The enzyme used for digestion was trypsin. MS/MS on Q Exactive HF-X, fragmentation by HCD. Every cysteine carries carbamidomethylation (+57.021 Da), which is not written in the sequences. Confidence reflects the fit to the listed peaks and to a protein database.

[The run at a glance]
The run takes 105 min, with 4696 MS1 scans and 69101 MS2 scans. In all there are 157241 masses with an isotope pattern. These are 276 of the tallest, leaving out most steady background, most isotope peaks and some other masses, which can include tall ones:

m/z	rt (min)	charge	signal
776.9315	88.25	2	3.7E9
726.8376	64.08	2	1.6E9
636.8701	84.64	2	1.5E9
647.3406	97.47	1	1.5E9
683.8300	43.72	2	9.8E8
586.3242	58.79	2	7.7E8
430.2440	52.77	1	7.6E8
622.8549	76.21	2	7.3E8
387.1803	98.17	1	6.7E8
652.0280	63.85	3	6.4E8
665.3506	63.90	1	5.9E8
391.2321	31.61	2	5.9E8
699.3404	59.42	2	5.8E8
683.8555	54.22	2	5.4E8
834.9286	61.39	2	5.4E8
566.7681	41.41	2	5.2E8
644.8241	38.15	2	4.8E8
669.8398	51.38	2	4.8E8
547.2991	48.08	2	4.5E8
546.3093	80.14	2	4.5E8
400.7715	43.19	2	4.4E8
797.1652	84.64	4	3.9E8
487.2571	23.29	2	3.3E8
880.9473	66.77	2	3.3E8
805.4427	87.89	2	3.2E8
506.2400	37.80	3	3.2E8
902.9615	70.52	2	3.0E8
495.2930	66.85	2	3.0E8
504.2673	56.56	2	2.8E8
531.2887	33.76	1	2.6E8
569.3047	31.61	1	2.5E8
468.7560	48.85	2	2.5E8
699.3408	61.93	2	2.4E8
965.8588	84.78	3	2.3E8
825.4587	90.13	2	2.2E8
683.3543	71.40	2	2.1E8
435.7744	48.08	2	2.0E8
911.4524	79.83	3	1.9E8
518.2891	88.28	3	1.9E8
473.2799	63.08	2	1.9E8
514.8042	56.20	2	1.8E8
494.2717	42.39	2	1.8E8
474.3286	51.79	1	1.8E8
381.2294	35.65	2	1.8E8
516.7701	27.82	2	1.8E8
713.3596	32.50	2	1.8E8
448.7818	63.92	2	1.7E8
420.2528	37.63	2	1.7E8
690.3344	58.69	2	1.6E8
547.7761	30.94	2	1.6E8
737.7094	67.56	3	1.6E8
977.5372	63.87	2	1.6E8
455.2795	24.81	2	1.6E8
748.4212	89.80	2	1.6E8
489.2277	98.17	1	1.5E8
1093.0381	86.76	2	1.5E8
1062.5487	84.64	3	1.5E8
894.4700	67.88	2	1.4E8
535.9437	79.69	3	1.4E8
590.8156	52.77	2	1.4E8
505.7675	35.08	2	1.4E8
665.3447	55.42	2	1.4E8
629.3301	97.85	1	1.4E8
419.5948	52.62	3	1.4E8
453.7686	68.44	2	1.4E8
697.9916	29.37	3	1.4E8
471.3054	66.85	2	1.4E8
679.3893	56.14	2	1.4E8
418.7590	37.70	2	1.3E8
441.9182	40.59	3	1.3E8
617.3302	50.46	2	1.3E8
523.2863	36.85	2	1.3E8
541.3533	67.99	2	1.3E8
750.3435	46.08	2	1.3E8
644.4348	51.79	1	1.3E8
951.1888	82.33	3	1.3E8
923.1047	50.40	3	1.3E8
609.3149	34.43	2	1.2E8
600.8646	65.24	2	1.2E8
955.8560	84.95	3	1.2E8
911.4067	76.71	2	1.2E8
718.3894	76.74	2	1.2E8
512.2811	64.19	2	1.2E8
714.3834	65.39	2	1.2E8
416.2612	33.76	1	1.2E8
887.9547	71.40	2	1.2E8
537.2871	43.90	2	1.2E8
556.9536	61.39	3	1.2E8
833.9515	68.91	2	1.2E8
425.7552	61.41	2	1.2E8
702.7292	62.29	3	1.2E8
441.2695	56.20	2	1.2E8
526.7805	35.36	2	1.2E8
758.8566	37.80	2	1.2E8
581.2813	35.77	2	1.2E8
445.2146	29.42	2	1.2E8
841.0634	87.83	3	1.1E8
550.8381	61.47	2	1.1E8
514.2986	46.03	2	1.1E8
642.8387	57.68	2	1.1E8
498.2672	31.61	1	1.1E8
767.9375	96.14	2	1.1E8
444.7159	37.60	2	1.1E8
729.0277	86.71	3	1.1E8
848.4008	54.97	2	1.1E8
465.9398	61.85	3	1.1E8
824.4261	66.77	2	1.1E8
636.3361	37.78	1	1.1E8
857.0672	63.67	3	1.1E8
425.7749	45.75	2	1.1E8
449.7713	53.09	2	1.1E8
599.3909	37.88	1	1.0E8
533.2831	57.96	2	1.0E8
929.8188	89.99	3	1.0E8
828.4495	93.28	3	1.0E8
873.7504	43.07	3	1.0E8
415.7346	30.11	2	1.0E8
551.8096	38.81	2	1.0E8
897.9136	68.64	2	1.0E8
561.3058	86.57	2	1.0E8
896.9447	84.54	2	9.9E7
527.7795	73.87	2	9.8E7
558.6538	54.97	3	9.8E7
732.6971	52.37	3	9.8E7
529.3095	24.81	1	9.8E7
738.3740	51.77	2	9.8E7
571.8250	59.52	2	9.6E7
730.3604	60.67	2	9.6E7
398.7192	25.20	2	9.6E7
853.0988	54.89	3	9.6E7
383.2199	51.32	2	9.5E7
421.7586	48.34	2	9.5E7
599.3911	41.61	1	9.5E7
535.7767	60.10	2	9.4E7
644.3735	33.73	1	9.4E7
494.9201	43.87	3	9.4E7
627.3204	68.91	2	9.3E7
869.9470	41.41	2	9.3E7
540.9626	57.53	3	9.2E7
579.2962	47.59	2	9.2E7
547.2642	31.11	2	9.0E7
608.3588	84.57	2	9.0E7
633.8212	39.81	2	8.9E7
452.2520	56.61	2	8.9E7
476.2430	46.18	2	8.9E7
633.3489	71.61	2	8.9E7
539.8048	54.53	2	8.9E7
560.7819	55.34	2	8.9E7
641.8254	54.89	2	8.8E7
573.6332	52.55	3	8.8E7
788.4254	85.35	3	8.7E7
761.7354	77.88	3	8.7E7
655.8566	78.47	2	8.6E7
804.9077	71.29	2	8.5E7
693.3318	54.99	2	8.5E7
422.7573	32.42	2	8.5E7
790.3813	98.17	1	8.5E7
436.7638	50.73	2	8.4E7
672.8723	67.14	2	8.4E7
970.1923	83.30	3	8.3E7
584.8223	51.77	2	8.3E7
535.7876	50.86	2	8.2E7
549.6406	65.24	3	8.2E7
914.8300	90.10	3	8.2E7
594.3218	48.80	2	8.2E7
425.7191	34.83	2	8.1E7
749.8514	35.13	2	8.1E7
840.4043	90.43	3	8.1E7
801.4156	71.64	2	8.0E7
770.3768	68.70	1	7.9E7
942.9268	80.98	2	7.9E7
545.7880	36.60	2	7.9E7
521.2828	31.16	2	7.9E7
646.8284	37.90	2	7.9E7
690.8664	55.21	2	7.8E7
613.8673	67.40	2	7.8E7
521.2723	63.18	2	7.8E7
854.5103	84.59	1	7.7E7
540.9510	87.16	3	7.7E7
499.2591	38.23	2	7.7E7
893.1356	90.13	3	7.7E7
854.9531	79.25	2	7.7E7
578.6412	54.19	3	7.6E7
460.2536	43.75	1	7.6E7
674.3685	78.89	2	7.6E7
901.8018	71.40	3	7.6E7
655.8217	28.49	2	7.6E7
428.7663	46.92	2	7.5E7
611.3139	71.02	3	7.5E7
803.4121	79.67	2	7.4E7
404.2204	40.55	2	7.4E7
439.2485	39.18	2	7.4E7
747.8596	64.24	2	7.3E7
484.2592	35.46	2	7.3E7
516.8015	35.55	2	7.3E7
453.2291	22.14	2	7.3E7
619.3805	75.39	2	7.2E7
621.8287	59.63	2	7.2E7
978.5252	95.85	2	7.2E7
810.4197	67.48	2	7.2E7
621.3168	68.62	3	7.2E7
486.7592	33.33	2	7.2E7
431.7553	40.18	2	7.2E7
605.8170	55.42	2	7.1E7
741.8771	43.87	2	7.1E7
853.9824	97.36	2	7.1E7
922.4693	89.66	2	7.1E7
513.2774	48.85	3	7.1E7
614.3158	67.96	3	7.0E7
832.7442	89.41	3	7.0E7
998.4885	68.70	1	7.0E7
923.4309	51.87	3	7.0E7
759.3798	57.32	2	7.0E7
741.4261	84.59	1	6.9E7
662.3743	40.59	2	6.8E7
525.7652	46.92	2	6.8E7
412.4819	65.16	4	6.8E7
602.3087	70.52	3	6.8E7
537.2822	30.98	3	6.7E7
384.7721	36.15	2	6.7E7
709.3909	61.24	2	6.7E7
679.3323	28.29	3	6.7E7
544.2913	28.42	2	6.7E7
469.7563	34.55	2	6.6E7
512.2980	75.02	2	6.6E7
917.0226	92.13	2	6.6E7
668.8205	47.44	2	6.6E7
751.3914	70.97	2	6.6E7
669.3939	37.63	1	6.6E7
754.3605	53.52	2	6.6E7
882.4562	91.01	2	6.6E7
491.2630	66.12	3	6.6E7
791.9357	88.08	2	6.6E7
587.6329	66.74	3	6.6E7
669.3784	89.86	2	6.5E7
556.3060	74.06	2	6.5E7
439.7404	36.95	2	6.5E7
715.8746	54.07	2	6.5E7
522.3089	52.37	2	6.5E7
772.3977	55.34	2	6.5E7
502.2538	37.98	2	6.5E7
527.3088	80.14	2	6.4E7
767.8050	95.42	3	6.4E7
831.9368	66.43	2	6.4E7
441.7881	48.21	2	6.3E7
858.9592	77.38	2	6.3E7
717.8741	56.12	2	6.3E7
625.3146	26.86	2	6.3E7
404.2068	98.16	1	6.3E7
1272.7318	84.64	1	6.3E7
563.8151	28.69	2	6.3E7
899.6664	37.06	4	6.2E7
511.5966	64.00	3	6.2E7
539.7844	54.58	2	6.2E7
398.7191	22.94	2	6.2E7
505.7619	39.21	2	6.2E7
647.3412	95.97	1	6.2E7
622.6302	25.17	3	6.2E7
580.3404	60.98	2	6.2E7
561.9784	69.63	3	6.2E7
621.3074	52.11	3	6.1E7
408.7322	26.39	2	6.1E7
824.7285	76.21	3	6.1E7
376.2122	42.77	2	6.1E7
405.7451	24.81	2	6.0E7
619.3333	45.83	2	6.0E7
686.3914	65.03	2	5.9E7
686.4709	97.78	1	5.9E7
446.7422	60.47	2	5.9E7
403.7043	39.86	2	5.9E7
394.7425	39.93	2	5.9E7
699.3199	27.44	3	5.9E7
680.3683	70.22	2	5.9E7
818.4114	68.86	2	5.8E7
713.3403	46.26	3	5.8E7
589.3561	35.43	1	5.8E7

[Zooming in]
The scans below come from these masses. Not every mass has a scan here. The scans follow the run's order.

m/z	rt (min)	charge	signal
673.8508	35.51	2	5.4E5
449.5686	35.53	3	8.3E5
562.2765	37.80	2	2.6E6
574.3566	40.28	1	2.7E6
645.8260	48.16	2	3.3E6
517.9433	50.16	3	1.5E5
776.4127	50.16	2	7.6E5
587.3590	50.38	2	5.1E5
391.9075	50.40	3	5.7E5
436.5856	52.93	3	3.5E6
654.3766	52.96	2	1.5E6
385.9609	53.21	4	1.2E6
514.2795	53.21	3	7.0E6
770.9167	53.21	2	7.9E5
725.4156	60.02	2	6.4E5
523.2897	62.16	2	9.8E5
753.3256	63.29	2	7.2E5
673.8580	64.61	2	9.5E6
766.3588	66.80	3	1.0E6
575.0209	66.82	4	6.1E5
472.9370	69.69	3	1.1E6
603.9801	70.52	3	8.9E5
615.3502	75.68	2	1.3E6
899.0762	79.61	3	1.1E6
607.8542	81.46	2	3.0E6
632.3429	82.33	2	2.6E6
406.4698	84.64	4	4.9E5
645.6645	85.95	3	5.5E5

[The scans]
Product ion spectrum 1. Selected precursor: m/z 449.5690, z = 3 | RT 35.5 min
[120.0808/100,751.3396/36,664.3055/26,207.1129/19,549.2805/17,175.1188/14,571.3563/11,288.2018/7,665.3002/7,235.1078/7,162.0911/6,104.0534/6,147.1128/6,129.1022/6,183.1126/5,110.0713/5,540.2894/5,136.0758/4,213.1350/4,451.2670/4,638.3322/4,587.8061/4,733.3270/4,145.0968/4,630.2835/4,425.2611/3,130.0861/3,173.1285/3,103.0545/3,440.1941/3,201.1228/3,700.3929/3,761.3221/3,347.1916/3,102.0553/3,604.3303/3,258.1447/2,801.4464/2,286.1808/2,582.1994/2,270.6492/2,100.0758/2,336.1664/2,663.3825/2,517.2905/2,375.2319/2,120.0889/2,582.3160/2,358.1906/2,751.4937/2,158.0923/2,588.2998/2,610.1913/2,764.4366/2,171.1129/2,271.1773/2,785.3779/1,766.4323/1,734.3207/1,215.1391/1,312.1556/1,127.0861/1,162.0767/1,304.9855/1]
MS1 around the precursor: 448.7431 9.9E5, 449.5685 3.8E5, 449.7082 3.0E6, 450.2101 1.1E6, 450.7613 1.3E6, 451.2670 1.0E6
Fragment ions: y1 +K 147.1128, y3 +AQ[+0.9840] 347.1916, y6 +SGL 604.3303, y11^2 587.8061, y12^2 +T 638.3322, b6 630.2835, y1-18 129.1022, y1-17 130.0861, y2-18 258.1447, y7-17 700.3929, a2 145.0968, imm E 102.0553
Proposed peptide: ATGREDISGLAQ[+0.9840]K, 90%

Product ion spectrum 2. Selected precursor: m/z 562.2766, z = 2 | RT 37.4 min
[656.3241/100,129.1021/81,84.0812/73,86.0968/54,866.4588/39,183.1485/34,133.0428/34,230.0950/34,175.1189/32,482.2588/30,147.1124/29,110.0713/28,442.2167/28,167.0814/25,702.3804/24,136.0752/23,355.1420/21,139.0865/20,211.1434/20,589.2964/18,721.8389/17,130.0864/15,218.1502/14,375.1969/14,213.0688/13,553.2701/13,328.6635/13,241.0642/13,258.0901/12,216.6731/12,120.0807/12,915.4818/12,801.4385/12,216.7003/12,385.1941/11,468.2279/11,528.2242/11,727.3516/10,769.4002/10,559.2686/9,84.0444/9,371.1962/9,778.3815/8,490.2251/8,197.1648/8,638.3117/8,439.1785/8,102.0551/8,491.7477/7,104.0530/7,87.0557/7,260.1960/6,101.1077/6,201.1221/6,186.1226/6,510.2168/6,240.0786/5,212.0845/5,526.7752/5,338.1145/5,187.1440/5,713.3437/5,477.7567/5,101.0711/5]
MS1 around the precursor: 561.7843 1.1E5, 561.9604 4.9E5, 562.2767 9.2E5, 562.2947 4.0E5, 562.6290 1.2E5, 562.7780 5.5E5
Fragment ions: y1 +K 147.1124, y2 +A 218.1502, y5 +PDE 559.2686, y6 +P 656.3241, y6^2 328.6635, y7 +L 769.4002, y8 +P 866.4588, y9^2 +P 482.2588, b2 +CP 258.0901, b3 +P 355.1420, b4 +L 468.2279, y1-18 129.1021, y1-17 130.0864, y2-17 201.1221, y6-18 638.3117, b2-18 240.0786, a1 133.0428, a2 230.0950, precursor-18^2 553.2701, internal-PPDE 439.1785, internal-PPDEA 510.2168, imm E-18 84.0444, imm K-17 84.0812, imm L/I 86.0968, imm K 101.1077, imm E 102.0551
Proposed peptide: CPPLPPDEAK, 99%

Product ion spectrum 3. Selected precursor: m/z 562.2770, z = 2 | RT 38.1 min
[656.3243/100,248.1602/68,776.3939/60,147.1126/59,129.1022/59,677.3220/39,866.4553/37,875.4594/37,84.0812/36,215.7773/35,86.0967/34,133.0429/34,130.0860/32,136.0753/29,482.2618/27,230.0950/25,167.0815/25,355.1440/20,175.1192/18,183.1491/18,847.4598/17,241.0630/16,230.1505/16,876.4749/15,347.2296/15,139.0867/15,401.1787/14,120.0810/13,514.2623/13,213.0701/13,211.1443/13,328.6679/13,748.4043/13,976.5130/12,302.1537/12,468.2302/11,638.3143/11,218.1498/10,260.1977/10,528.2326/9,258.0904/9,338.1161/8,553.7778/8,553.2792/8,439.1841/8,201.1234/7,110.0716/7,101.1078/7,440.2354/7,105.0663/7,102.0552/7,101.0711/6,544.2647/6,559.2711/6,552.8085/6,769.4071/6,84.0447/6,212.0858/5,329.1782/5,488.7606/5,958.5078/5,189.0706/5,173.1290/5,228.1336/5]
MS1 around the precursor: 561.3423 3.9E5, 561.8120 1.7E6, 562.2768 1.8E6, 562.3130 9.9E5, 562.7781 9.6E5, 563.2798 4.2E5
The same precursor as scan 2. Shared peaks include scan 2's y1, y2, y5, y6, y6^2, y7, y8 and y9^2.
Fragment ions: y1 +K 147.1126, y2 +A 218.1498, y5 +PDE 559.2711, y6 +P 656.3243, y6^2 328.6679, y7 +L 769.4071, y8 +P 866.4553, y9^2 +P 482.2618, b2 +CP 258.0904, b3 +P 355.1440, b4 +L 468.2302, y1-18 129.1022, y1-17 130.0860, y2-17 201.1234, y3-18 329.1782, y6-18 638.3143, a1 133.0429, a2 230.0950, a4 440.2354, internal-PPDE 439.1841, imm E-18 84.0447, imm K-17 84.0812, imm L/I 86.0967, imm K 101.1078, imm E 102.0552
Proposed peptide: CPPLPPDEAK, 99%

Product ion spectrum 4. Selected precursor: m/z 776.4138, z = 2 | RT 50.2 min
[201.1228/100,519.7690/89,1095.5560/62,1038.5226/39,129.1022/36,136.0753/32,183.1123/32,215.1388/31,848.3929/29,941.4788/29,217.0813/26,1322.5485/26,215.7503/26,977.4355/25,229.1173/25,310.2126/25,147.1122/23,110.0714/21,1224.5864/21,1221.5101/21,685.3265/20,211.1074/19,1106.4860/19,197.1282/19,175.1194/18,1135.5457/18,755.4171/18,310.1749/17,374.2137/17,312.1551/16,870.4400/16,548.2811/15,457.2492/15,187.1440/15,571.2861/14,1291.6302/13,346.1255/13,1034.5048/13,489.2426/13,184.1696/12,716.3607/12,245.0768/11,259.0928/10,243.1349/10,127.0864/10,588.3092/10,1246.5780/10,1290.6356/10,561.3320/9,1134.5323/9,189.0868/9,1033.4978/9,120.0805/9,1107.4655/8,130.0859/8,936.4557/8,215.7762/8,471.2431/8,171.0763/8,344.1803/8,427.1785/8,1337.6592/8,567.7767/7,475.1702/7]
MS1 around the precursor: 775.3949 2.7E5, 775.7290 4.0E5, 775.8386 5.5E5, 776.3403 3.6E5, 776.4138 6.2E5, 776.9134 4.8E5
Fragment ions: y1 +R 175.1194, y3 +QA 374.2137, y4 +D 489.2426, y5 +V 588.3092, y6 +Q 716.3607, y8 +PQ 941.4788, y8^2 471.2431, y9 +P 1038.5226, y9^2 519.7690, y10 +G 1095.5560, y10^2 548.2811, y11 +E 1224.5864, y12 +L 1337.6592, b2 +IT 215.1388, y5-17 571.2861, b2-18 197.1282, b3-18 310.2126, a2 187.1440, internal-TLE 344.1803
Proposed peptide: ITLEGPPQQVDQAR, 99%
Another precursor seems to contribute: KYSQGNVSAVGVTYDGHTALTR/3 at m/z 775.39, with y5 561.3320, y7 755.4171, y8 870.4400, y9 1033.4978, y12 1290.6356

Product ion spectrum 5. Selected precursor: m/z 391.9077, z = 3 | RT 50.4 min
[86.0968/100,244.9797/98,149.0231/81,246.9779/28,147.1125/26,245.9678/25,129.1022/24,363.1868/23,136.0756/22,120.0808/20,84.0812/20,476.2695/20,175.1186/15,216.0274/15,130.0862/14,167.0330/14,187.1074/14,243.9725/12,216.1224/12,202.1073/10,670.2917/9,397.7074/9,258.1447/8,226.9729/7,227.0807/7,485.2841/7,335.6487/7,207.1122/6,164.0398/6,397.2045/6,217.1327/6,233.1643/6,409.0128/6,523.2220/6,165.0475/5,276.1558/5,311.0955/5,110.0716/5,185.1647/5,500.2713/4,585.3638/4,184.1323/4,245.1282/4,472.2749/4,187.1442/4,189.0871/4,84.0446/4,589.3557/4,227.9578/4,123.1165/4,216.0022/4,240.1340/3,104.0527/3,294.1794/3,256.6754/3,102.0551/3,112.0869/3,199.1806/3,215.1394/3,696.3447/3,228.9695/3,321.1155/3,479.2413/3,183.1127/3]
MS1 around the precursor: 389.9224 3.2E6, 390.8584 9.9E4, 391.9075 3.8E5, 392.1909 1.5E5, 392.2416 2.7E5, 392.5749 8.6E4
Fragment ions: y1 +K 147.1125, y2 +E 276.1558, y3 +S 363.1868, y4 +I 476.2695, y5 +I 589.3557, b5 585.3638, y1-18 129.1022, y1-17 130.0862, y2-18 258.1447, internal-KELT 472.2749, imm E-18 84.0446, imm K-17 84.0812, imm L/I 86.0968, imm E 102.0551
Proposed peptide: IKELTIISEK, 85%

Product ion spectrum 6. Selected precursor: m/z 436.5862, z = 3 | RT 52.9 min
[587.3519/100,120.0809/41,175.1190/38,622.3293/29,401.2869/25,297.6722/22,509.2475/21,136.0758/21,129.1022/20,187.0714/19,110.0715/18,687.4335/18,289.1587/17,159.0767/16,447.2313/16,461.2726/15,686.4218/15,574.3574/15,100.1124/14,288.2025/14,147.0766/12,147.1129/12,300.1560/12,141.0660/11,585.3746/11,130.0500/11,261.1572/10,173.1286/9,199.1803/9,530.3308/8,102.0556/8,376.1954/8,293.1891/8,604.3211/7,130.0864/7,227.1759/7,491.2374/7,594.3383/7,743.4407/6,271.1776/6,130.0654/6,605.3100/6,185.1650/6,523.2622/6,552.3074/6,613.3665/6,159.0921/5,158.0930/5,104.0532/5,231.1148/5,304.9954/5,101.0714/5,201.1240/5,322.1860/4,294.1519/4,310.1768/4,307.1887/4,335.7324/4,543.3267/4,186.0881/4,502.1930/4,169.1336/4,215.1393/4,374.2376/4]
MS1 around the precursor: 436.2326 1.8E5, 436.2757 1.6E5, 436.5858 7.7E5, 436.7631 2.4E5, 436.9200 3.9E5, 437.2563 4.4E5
Fragment ions: y1 +R 175.1190, y2 +I 288.2025, y3 +I 401.2869, y4 +E 530.3308, y5 +G 587.3519, y6 +V 686.4218, b3 +VGH 294.1519, b5 +SQ 509.2475, b6 +L 622.3293, y1-17 158.0930, y2-17 271.1776, b5-18 491.2374, b6-18 604.3211, b6-17 605.3100, a2 129.1022, a6 594.3383, internal-GE-28 159.0767, internal-GE 187.0714, internal-II-28 199.1803, internal-II 227.1759, internal-GEI 300.1560, imm Q 101.0714, imm E 102.0556, imm H 110.0715
Proposed peptide: VGHSQLVGEIIR, 99%

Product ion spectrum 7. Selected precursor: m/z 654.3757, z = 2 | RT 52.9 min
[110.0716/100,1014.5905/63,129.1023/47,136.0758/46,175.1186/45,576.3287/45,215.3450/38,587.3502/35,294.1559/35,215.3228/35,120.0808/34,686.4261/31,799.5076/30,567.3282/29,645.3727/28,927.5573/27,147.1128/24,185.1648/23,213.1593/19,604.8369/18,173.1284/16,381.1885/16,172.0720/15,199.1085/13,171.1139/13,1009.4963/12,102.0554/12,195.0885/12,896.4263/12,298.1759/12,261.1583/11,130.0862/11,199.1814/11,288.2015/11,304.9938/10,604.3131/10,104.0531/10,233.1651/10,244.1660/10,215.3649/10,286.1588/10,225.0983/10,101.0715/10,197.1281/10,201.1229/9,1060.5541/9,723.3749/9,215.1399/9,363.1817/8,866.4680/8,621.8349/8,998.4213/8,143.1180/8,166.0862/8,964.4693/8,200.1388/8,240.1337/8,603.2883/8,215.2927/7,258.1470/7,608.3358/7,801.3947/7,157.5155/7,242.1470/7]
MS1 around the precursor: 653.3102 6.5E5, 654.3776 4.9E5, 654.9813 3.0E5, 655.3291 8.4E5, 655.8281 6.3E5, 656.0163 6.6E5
The same neutral mass as scan 6, at another charge and at about the same time. Recurring here: that scan's b3, y1, y2, y5 and y6.
Fragment ions: y1 +R 175.1186, y2 +I 288.2015, y5 +GEI 587.3502, y6 +V 686.4261, y7 +L 799.5076, y8 +Q 927.5573, y9 +S 1014.5905, y10^2 +H 576.3287, y11^2 +G 604.8369, b3 +VGH 294.1559, b4 +S 381.1885, b11^2 567.3282, b4-18 363.1817, b6-18 604.3131, a2 129.1023, precursor-18^2 645.3727, internal-LV-28 185.1648, internal-GH 195.0885, internal-LV 213.1593, internal-HS 225.0983, imm Q 101.0715, imm E 102.0554, imm H 110.0716
Proposed peptide: VGHSQLVGEIIR, 99%

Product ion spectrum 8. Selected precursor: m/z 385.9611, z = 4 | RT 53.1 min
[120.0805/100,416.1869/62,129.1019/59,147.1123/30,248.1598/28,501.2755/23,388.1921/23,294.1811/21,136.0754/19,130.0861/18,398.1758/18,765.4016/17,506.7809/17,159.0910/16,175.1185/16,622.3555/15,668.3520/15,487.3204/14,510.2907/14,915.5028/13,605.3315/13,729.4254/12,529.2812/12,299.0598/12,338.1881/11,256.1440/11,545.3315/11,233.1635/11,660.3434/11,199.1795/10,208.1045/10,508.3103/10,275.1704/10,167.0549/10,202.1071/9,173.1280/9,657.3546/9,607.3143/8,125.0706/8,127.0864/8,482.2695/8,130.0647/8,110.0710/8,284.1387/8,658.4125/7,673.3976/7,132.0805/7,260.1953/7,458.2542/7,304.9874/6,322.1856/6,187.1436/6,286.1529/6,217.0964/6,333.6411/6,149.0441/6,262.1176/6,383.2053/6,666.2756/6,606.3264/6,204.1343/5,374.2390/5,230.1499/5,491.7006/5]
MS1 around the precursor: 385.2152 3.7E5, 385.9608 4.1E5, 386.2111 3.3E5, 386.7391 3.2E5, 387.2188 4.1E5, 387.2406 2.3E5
Fragment ions: y1 +K 147.1123, y2 +T 248.1598, y6 729.4254, y7 +W 915.5028, y7^2 458.2542, y8^2 +P 506.7809, y8^3 338.1881, b4 416.1869, y1-18 129.1019, y1-17 130.0861, y2-18 230.1499, b4-18 398.1758, a4 388.1921, internal-LRPD 482.2695, internal-PWLRPD 765.4016, imm W 159.0910
Proposed peptide: RDGSIPWLRPDTK, 99%

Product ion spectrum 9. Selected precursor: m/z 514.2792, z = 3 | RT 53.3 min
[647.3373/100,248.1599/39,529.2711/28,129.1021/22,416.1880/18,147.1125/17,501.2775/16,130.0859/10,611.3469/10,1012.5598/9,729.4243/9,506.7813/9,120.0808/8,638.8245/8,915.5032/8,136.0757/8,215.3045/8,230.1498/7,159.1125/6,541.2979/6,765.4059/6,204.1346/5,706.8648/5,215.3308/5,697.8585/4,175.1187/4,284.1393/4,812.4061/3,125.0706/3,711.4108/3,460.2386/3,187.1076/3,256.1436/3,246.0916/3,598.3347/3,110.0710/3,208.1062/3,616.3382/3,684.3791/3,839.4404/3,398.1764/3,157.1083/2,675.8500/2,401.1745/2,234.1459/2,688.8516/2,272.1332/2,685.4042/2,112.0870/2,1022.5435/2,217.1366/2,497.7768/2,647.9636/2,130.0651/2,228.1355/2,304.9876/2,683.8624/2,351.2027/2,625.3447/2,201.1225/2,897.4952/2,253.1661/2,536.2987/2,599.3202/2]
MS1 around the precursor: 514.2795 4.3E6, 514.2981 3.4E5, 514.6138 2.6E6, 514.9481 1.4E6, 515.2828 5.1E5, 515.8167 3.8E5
Same neutral mass as scan 8, in a different charge state and at about the same time. Recurring here: that scan's b4, y1, y2, y6, y7 and y8^2.
Fragment ions: y1 +K 147.1125, y2 +T 248.1599, y4 +PD 460.2386, y5 +R 616.3382, y6 +L 729.4243, y7 +W 915.5032, y8 +P 1012.5598, y8^2 506.7813, b2 +RD 272.1332, b4 +GS 416.1880, b5 +I 529.2711, b7 +PW 812.4061, b9^2 +LR 541.2979, b11^2 +PD 647.3373, b12^2 +T 697.8585, y1-18 129.1021, y1-17 130.0859, y2-18 230.1498, y5-18 598.3347, y6-18 711.4108, y7-18 897.4952, y8-18^2 497.7768, y12-18^2 683.8624, b4-18 398.1764, b11-17^2 638.8245, b12-18^2 688.8516, a5 501.2775, internal-SI 201.1225, internal-PW-28 256.1436, internal-PW 284.1393, internal-PWLRPD 765.4059, imm R-17 112.0870
Proposed peptide: RDGSIPWLRPDTK, 99%

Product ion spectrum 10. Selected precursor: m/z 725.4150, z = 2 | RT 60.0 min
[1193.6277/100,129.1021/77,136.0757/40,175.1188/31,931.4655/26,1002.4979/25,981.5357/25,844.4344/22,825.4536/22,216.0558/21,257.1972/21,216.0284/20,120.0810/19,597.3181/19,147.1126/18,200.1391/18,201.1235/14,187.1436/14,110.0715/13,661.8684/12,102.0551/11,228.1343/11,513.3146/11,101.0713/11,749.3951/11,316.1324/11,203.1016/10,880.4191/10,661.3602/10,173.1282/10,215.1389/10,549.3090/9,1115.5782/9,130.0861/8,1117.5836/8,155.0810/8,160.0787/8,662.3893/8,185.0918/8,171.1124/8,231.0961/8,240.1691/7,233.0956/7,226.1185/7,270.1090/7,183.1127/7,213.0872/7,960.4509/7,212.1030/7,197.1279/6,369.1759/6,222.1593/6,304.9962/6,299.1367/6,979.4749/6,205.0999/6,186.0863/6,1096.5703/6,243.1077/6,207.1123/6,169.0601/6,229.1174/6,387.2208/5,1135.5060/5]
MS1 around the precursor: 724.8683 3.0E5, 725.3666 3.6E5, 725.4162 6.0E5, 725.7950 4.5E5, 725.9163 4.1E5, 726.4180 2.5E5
Fragment ions: y1 +R 175.1188, y4 +FNL 549.3090, y5 +I 662.3893, y6 +Y 825.4536, y8 +GV 981.5357, y9 +D 1096.5703, y10 +P 1193.6277, y10^2 597.3181, y11^2 +K 661.3602, b2 +KK 257.1972, b2-17 240.1691, internal-PDGV 369.1759, imm F 120.0810, imm Y 136.0757
Proposed peptide: KKPDGVYIFNLR, 99%

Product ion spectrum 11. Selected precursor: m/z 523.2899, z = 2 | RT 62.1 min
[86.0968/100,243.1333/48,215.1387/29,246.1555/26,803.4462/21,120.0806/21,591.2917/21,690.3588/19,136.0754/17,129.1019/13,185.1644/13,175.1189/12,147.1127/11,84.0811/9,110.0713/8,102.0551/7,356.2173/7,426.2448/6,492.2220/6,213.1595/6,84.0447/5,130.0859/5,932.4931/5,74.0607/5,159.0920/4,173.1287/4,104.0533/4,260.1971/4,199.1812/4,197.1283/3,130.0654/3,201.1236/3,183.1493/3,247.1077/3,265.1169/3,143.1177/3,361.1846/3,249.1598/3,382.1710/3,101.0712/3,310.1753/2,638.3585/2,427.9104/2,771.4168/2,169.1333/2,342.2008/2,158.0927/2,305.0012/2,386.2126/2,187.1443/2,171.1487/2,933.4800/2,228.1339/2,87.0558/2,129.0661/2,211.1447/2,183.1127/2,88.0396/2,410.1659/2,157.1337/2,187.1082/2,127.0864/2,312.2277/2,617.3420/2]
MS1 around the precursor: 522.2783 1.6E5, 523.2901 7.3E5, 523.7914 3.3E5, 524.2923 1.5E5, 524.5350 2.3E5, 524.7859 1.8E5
Fragment ions: y1 +R 175.1189, y2 +A 246.1555, y3 +D 361.1846, y4 +M 492.2220, y5 +V 591.2917, y6 +V 690.3588, y7 +I 803.4462, y8 +E 932.4931, b2 +IE 243.1333, b3 +I 356.2173, y1-17 158.0927, a2 215.1387, internal-IV-28 185.1644, internal-IV 213.1595, internal-IVV 312.2277, internal-EIV 342.2008, imm E-18 84.0447, imm L/I 86.0968, imm D 88.0396, imm E 102.0551, imm M 104.0533
Proposed peptide: IEIVVMDAR, 99%

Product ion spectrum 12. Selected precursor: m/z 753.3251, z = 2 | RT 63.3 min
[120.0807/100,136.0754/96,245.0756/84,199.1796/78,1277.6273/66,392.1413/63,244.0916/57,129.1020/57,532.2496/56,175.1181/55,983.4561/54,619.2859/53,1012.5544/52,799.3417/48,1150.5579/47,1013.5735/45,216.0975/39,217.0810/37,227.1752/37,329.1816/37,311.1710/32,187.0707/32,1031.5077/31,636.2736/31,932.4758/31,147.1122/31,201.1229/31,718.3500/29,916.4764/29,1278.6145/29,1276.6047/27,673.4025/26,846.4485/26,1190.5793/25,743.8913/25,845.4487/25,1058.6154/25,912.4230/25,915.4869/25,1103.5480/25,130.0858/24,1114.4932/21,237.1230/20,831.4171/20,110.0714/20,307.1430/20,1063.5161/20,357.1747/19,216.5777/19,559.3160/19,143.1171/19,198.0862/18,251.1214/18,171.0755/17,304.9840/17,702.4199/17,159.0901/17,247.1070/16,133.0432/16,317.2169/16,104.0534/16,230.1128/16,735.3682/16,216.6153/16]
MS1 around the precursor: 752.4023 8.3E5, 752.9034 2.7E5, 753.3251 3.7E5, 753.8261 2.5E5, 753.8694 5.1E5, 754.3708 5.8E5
Fragment ions: no ion series assigned
Proposed peptide: no peptide assigned

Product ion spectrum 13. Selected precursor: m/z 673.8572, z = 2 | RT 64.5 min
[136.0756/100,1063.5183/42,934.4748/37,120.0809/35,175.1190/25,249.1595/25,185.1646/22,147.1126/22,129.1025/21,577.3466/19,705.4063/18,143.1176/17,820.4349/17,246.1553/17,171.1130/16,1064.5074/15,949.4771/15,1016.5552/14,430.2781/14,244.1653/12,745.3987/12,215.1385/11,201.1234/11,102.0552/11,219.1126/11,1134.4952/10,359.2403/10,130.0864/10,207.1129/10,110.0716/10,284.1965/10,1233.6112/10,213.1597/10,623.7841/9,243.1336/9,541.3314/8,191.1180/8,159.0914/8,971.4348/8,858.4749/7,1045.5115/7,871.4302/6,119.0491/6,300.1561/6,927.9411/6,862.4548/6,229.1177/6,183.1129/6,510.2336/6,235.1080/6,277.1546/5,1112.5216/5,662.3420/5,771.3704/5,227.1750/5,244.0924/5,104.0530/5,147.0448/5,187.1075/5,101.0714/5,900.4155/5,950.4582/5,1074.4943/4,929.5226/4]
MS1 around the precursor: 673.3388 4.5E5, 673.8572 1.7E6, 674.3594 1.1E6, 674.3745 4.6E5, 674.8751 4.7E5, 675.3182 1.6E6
Fragment ions: y1 +R 175.1190, y2 +A 246.1553, y3 +L 359.2403, y4 +A 430.2781, y5 +F 577.3466, y6 +Q 705.4063, y7 +D 820.4349, y8 +N 934.4748, y9 +E 1063.5183, b2 +LG 171.1130, b3 +I 284.1965, y9-18 1045.5115, b8-17 900.4155, a2 143.1176, internal-GIE 300.1561, imm Q 101.0714, imm E 102.0552, imm F 120.0809
Proposed peptide: LGIENDQFALAR, 99%

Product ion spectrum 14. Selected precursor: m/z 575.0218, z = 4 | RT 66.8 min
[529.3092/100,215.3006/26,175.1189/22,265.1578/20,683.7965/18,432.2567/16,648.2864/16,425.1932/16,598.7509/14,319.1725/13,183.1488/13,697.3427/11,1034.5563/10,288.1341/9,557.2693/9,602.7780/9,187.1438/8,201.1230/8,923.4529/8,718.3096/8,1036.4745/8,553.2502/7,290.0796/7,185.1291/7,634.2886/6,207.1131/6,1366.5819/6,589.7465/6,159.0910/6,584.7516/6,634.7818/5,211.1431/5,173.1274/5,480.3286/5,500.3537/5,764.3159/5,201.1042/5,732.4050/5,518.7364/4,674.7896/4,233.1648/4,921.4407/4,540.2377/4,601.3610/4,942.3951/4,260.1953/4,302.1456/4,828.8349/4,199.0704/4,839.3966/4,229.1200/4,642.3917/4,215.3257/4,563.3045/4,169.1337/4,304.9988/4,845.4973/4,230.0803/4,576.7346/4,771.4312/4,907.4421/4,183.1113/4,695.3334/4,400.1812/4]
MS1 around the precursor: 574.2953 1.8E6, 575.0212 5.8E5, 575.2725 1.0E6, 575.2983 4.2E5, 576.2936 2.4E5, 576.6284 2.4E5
Fragment ions: y1 +R 175.1189, y3 +GS 319.1725, y4 +L 432.2567, y5 +P 529.3092, y5^2 265.1578, y6 +L 642.3917, y7 +E 771.4312, b2 +TW 288.1341, b3 +H 425.1932, b8 1036.4745, b8^2 518.7364, b9^2 +C 598.7509, b10^2 +V 648.2864, b11^2 +A 683.7965, y3-17 302.1456, b9-18^2 589.7465, b11-18^2 674.7896, internal-LP-28 183.1488, internal-LP 211.1431, internal-CE 290.0796, imm W 159.0910
Proposed peptide: TWHPEHFTCVACELPLGSR, 99%

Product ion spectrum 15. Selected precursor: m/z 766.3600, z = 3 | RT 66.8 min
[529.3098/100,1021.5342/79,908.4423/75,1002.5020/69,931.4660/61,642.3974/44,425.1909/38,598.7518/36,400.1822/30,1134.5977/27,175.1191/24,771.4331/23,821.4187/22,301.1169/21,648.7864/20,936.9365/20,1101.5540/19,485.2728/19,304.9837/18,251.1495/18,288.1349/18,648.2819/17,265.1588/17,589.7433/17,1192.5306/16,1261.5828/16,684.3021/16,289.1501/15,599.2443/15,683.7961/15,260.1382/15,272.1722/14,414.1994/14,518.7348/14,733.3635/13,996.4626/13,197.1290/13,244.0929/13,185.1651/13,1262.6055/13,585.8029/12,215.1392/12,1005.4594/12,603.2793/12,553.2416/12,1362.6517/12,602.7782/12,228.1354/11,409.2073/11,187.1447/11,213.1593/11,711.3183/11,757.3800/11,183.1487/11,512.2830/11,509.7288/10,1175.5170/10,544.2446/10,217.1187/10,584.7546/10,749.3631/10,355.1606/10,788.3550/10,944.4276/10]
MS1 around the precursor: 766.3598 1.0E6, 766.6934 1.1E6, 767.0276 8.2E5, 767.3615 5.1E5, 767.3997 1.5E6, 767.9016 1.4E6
Same neutral mass as scan 14, in a different charge state and at about the same time. Recurring here: that scan's b9^2, b10^2, b11^2, y1, y5, y5^2, y6 and y7.
Fragment ions: y1 +R 175.1191, y5 529.3098, y5^2 265.1588, y6 +L 642.3974, y7 +E 771.4331, y8 +C 931.4660, y9 +A 1002.5020, y10 +V 1101.5540, y11 +C 1261.5828, y12 +T 1362.6517, y16^2 936.9365, y17^2 +H 1005.4594, b2 +TW 288.1349, b3 +H 425.1909, b6 +PEH 788.3550, b8^2 +FT 518.7348, b9^2 +C 598.7518, b10^2 +V 648.2819, b11^2 +A 683.7961, y5-17 512.2830, y17-18^2 996.4626, b8-18^2 509.7288, b9-18^2 589.7433, a2 260.1382, b10^2 iso1 648.7864, b11^2 iso1 684.3021
Proposed peptide: TWHPEHFTCVACELPLGSR, 99%

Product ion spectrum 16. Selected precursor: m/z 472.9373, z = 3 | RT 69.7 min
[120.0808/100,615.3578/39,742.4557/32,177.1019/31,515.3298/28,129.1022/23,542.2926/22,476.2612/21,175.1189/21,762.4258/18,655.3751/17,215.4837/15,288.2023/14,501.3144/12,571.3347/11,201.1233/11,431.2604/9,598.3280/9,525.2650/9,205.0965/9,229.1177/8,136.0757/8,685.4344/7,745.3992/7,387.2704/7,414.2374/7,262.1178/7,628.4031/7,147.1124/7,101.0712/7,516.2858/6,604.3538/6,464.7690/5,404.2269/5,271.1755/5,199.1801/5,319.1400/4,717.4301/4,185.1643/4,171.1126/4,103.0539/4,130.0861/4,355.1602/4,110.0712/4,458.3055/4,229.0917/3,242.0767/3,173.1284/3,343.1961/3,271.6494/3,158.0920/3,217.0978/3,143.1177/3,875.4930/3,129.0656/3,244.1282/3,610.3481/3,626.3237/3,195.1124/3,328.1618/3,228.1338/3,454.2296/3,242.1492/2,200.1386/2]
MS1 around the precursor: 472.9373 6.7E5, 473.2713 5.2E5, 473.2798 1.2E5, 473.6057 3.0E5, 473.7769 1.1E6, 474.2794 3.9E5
Fragment ions: y1 +R 175.1189, y2 +L 288.2023, y3 +V 387.2704, y4 +N 501.3144, y5 +N 615.3578, y6 +F 762.4258, b2 +KD 244.1282, b3 +V 343.1961, b4 +A 414.2374, b5 +Q 542.2926, b5^2 271.6494, b6 +I 655.3751, y1-17 158.0920, y2-17 271.1755, y5-17 598.3280, y6-17 745.3992, b5-17 525.2650, internal-VA-28 143.1177, internal-VA 171.1126, internal-NN 229.0917, internal-QI 242.1492, internal-FN 262.1178, internal-NNV 328.1618, imm Q 101.0712, imm F 120.0808
Proposed peptide: KDVAQIFNNVLR, 99%

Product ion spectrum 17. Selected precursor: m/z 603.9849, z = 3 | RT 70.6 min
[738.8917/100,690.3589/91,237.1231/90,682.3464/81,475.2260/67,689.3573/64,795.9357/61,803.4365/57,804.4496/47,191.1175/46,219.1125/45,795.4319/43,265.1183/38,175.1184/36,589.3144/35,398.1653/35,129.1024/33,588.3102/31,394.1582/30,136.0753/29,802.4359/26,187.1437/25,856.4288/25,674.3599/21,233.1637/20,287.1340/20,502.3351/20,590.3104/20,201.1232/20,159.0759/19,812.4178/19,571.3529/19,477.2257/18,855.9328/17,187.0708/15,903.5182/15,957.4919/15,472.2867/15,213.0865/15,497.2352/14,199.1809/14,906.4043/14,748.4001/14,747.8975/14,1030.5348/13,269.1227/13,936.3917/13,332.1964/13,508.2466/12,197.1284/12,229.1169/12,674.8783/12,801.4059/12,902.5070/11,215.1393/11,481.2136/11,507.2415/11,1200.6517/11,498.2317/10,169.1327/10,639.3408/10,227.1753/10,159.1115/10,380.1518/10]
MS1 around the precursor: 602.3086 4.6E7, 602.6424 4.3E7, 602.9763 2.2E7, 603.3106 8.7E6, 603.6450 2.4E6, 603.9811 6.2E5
Fragment ions: y1 +R 175.1184, y4 +PTV 472.2867, y5 +V 571.3529, y7 +DD 801.4059, y11 1200.6517, y12^2 +F 674.3599, y13^2 +F 747.8975, y14^2 +E 812.4178, y15^2 +S 855.9328, y13-18^2 738.8917, a2 159.1115, y13^2 iso1 748.4001, y15^2 iso1 856.4288
Proposed peptide: VSEFFGLTKDDVPTVR, 99%

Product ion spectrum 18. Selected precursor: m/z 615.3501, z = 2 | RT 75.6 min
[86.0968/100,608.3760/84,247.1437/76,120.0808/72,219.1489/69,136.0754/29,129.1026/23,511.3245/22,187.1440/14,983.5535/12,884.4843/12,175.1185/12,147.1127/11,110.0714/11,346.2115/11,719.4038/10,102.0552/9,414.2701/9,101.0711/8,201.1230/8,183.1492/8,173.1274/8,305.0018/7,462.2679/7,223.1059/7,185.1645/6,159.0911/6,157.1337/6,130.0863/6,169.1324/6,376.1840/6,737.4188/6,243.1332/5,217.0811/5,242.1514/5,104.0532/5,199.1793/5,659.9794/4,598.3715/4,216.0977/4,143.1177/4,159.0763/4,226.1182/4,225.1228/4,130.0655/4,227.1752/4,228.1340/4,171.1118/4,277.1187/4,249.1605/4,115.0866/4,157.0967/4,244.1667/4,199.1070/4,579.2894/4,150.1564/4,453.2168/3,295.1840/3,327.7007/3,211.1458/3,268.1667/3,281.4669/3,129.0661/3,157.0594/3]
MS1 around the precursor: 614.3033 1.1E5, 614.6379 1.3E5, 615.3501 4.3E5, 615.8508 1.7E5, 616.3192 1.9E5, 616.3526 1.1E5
Fragment ions: y1 +K 147.1127, y4 +PGI 414.2701, y5 +P 511.3245, y6 +P 608.3760, y7 +E 737.4188, y8 +F 884.4843, y9 +V 983.5535, b2 +VF 247.1437, b3 +V 346.2115, y1-18 129.1026, y1-17 130.0863, y7-18 719.4038, a2 219.1489, internal-GI-28 143.1177, internal-GI 171.1118, internal-PGI 268.1667, internal-FE 277.1187, internal-VFE 376.1840, internal-PPPGI 462.2679, imm L/I 86.0968, imm E 102.0552, imm F 120.0808
Proposed peptide: VFVFEPPPGIK, 99%

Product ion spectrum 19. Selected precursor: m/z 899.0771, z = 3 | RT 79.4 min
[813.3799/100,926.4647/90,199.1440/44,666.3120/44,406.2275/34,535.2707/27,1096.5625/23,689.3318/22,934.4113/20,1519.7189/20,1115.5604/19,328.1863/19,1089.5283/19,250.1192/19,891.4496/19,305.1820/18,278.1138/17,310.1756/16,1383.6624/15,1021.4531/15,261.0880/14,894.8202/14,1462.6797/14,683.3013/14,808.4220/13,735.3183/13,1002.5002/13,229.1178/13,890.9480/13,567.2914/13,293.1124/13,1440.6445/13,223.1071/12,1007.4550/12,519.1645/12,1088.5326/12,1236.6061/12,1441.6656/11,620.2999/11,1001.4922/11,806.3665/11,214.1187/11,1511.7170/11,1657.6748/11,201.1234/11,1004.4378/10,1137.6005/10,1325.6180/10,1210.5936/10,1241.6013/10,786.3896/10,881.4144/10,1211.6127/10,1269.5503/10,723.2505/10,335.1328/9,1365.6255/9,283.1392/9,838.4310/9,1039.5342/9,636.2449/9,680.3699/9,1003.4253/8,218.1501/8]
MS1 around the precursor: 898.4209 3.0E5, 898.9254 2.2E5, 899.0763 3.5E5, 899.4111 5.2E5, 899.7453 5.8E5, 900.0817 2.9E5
Fragment ions: y2 +AK 218.1501, y3 +S 305.1820, y4 +T 406.2275, y5 +E 535.2707, y6 +M 666.3120, y7 +F 813.3799, y8 +L 926.4647, y9 +L 1039.5342, y10 +G 1096.5625, y11 +N 1210.5936, y12 +D 1325.6180, y13 +D 1440.6445, y14 +A 1511.7170, y16^2 +SY 881.4144, b2 +VV 199.1440, b3 +E 328.1863, b5 +YE 620.2999, b6 +D 735.3183, b7 +A 806.3665, b8 +Q 934.4113, b9 +S 1021.4531, y2-17 201.1234, b3-18 310.1756, b9-18 1003.4253, b9-17 1004.4378, internal-VE 229.1178, internal-ME 261.0880, internal-EY 293.1124
Proposed peptide: VVEYEDAQSYADDNGLLFMETSAK, 99%

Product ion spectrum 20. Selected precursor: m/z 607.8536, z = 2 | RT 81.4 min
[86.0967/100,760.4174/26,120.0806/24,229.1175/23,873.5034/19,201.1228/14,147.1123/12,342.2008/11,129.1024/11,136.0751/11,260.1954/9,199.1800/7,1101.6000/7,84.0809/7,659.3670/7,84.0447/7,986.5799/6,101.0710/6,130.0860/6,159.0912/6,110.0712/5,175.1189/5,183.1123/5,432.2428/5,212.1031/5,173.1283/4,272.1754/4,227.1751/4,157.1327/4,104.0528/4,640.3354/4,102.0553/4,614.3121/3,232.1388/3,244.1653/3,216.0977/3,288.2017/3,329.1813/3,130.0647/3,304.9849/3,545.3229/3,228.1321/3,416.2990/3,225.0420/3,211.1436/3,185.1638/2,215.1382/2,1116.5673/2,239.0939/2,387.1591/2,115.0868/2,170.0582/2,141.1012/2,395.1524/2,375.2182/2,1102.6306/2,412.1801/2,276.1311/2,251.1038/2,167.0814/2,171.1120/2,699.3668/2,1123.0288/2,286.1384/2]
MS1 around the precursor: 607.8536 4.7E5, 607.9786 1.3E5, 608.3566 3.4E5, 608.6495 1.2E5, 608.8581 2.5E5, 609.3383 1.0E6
Fragment ions: y1 +K 147.1123, y2 +L 260.1954, y3 +D 375.2182, y4 +G 432.2428, y5 +L 545.3229, y6 +N 659.3670, y7 +T 760.4174, y8 +L 873.5034, y9 +I 986.5799, y10 +D 1101.6000, b2 +LD 229.1175, b3 +I 342.2008, y1-18 129.1024, y1-17 130.0860, a2 201.1228, internal-LG 171.1120, internal-IL-28 199.1800, internal-LT 215.1382, internal-TN 216.0977, internal-IL 227.1751, internal-NL 228.1321, internal-LGD 286.1384, internal-LTN 329.1813, imm K-17 84.0809, imm L/I 86.0967
Proposed peptide: LDILTNLGDLK, 99%

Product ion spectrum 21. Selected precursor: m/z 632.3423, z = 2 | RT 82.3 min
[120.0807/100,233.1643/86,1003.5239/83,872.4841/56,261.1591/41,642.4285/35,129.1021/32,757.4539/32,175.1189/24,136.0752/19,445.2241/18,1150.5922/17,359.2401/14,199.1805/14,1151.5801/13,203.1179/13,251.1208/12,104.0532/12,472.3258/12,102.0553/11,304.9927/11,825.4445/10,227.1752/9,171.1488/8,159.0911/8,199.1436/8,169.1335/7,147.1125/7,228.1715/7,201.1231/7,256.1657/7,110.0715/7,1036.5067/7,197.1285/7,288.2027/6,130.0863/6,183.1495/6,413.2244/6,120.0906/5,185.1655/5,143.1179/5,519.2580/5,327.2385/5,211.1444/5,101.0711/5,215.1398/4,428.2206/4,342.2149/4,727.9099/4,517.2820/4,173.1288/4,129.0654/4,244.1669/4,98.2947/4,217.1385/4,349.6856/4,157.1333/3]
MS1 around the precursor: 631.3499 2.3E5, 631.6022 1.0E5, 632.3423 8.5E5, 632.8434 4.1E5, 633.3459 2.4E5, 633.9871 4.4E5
Fragment ions: y1 +R 175.1189, y2 +L 288.2027, y3 +A 359.2401, y4 +I 472.3258, y6 +GL 642.4285, y7 +D 757.4539, y8 +D 872.4841, y9 +M 1003.5239, y10 +F 1150.5922, b2 +IF 261.1591, y3-17 342.2149, a2 233.1643, internal-LI-28 199.1805, internal-LI 227.1752, imm M 104.0532, imm F 120.0807
Proposed peptide: IFMDDGLIALR, 99%

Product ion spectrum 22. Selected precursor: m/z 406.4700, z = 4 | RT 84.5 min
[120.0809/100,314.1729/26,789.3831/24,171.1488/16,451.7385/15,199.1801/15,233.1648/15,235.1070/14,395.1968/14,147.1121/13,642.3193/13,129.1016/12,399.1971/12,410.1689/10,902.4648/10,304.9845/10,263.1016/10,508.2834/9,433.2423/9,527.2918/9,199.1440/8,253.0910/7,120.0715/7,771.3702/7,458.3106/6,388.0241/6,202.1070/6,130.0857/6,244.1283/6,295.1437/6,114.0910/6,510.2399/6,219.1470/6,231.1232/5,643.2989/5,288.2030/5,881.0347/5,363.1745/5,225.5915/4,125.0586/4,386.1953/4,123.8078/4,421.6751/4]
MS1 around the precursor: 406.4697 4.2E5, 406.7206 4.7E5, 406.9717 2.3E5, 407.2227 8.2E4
Fragment ions: y1 +K 147.1121, y3 +HD 399.1971, y4 +K 527.2918, y5 +D 642.3193, y6 +F 789.3831, y6^2 395.1968, y7 +I 902.4648, y7^2 451.7385, y8^2 +I 508.2834, b2 +VV 199.1440, b3 +D 314.1729, y1-18 129.1016, y1-17 130.0857, y2-18 244.1283, y6-18 771.3702, y6-18^2 386.1953, a2 171.1488, internal-DF-28 235.1070, internal-HD 253.0910, internal-DF 263.1016, internal-FF 295.1437, internal-DFF 410.1689, imm F 120.0809
Proposed peptide: VVDFFIIFDKHDK, 99%

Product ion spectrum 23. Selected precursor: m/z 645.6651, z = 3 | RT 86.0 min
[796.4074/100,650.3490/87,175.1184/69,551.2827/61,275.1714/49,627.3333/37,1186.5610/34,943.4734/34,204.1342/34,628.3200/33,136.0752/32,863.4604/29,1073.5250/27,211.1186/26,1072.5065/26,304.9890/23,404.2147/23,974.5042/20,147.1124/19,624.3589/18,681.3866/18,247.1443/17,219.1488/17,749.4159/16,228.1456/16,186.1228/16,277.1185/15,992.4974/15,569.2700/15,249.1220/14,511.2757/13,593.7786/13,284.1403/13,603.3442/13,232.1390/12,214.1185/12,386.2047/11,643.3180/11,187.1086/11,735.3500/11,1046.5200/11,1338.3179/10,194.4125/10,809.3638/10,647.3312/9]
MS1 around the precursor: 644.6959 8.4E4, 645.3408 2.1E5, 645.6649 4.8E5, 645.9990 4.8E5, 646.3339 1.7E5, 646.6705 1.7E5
Fragment ions: y1 +K 147.1124, y2 +G 204.1342, y3 +A 275.1714, y4 +E 404.2147, y5 +F 551.2827, y6 +V 650.3490, y7 +V 749.4159, y8 +N 863.4604, y9 +E 992.4974, b2 +AR 228.1456, b4 +PW 511.2757, b5 +L 624.3589, b6 +G 681.3866, b7 +D 796.4074, b8 +F 943.4734, b9 +E 1072.5065, b10 +N 1186.5610, b10^2 593.7786, b11^2 +V 643.3180, y2-18 186.1228, y2-17 187.1086, y4-18 386.2047, y9-18 974.5042, b2-17 211.1186, internal-NV 214.1185, internal-VF-28 219.1488, internal-VF 247.1443, internal-FE-28 249.1220, internal-FE 277.1185, internal-PW 284.1403, internal-PWLGD 569.2700
Proposed peptide: ARPWLGDFENVVFEAGK, 99%

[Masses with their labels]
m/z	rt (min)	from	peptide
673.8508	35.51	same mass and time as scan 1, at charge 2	ATGREDISGLAQ[+0.9840]K
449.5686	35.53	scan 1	ATGREDISGLAQ[+0.9840]K
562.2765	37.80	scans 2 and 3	CPPLPPDEAK
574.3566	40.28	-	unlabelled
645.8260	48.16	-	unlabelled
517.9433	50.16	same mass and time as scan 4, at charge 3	ITLEGPPQQVDQAR
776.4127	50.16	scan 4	ITLEGPPQQVDQAR
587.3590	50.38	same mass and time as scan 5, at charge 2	IKELTIISEK
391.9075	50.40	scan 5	IKELTIISEK
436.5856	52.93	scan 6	VGHSQLVGEIIR
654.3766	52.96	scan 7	VGHSQLVGEIIR
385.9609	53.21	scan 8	RDGSIPWLRPDTK
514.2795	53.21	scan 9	RDGSIPWLRPDTK
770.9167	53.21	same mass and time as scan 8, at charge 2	RDGSIPWLRPDTK
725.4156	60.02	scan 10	KKPDGVYIFNLR
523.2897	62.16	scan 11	IEIVVMDAR
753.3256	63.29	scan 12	unlabelled
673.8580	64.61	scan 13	LGIENDQFALAR
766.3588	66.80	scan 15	TWHPEHFTCVACELPLGSR
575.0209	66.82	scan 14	TWHPEHFTCVACELPLGSR
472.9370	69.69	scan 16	KDVAQIFNNVLR
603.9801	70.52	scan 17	VSEFFGLTKDDVPTVR
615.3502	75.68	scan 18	VFVFEPPPGIK
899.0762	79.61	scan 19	VVEYEDAQSYADDNGLLFMETSAK
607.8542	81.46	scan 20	LDILTNLGDLK
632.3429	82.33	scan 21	IFMDDGLIALR
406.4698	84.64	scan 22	VVDFFIIFDKHDK
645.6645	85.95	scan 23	ARPWLGDFENVVFEAGK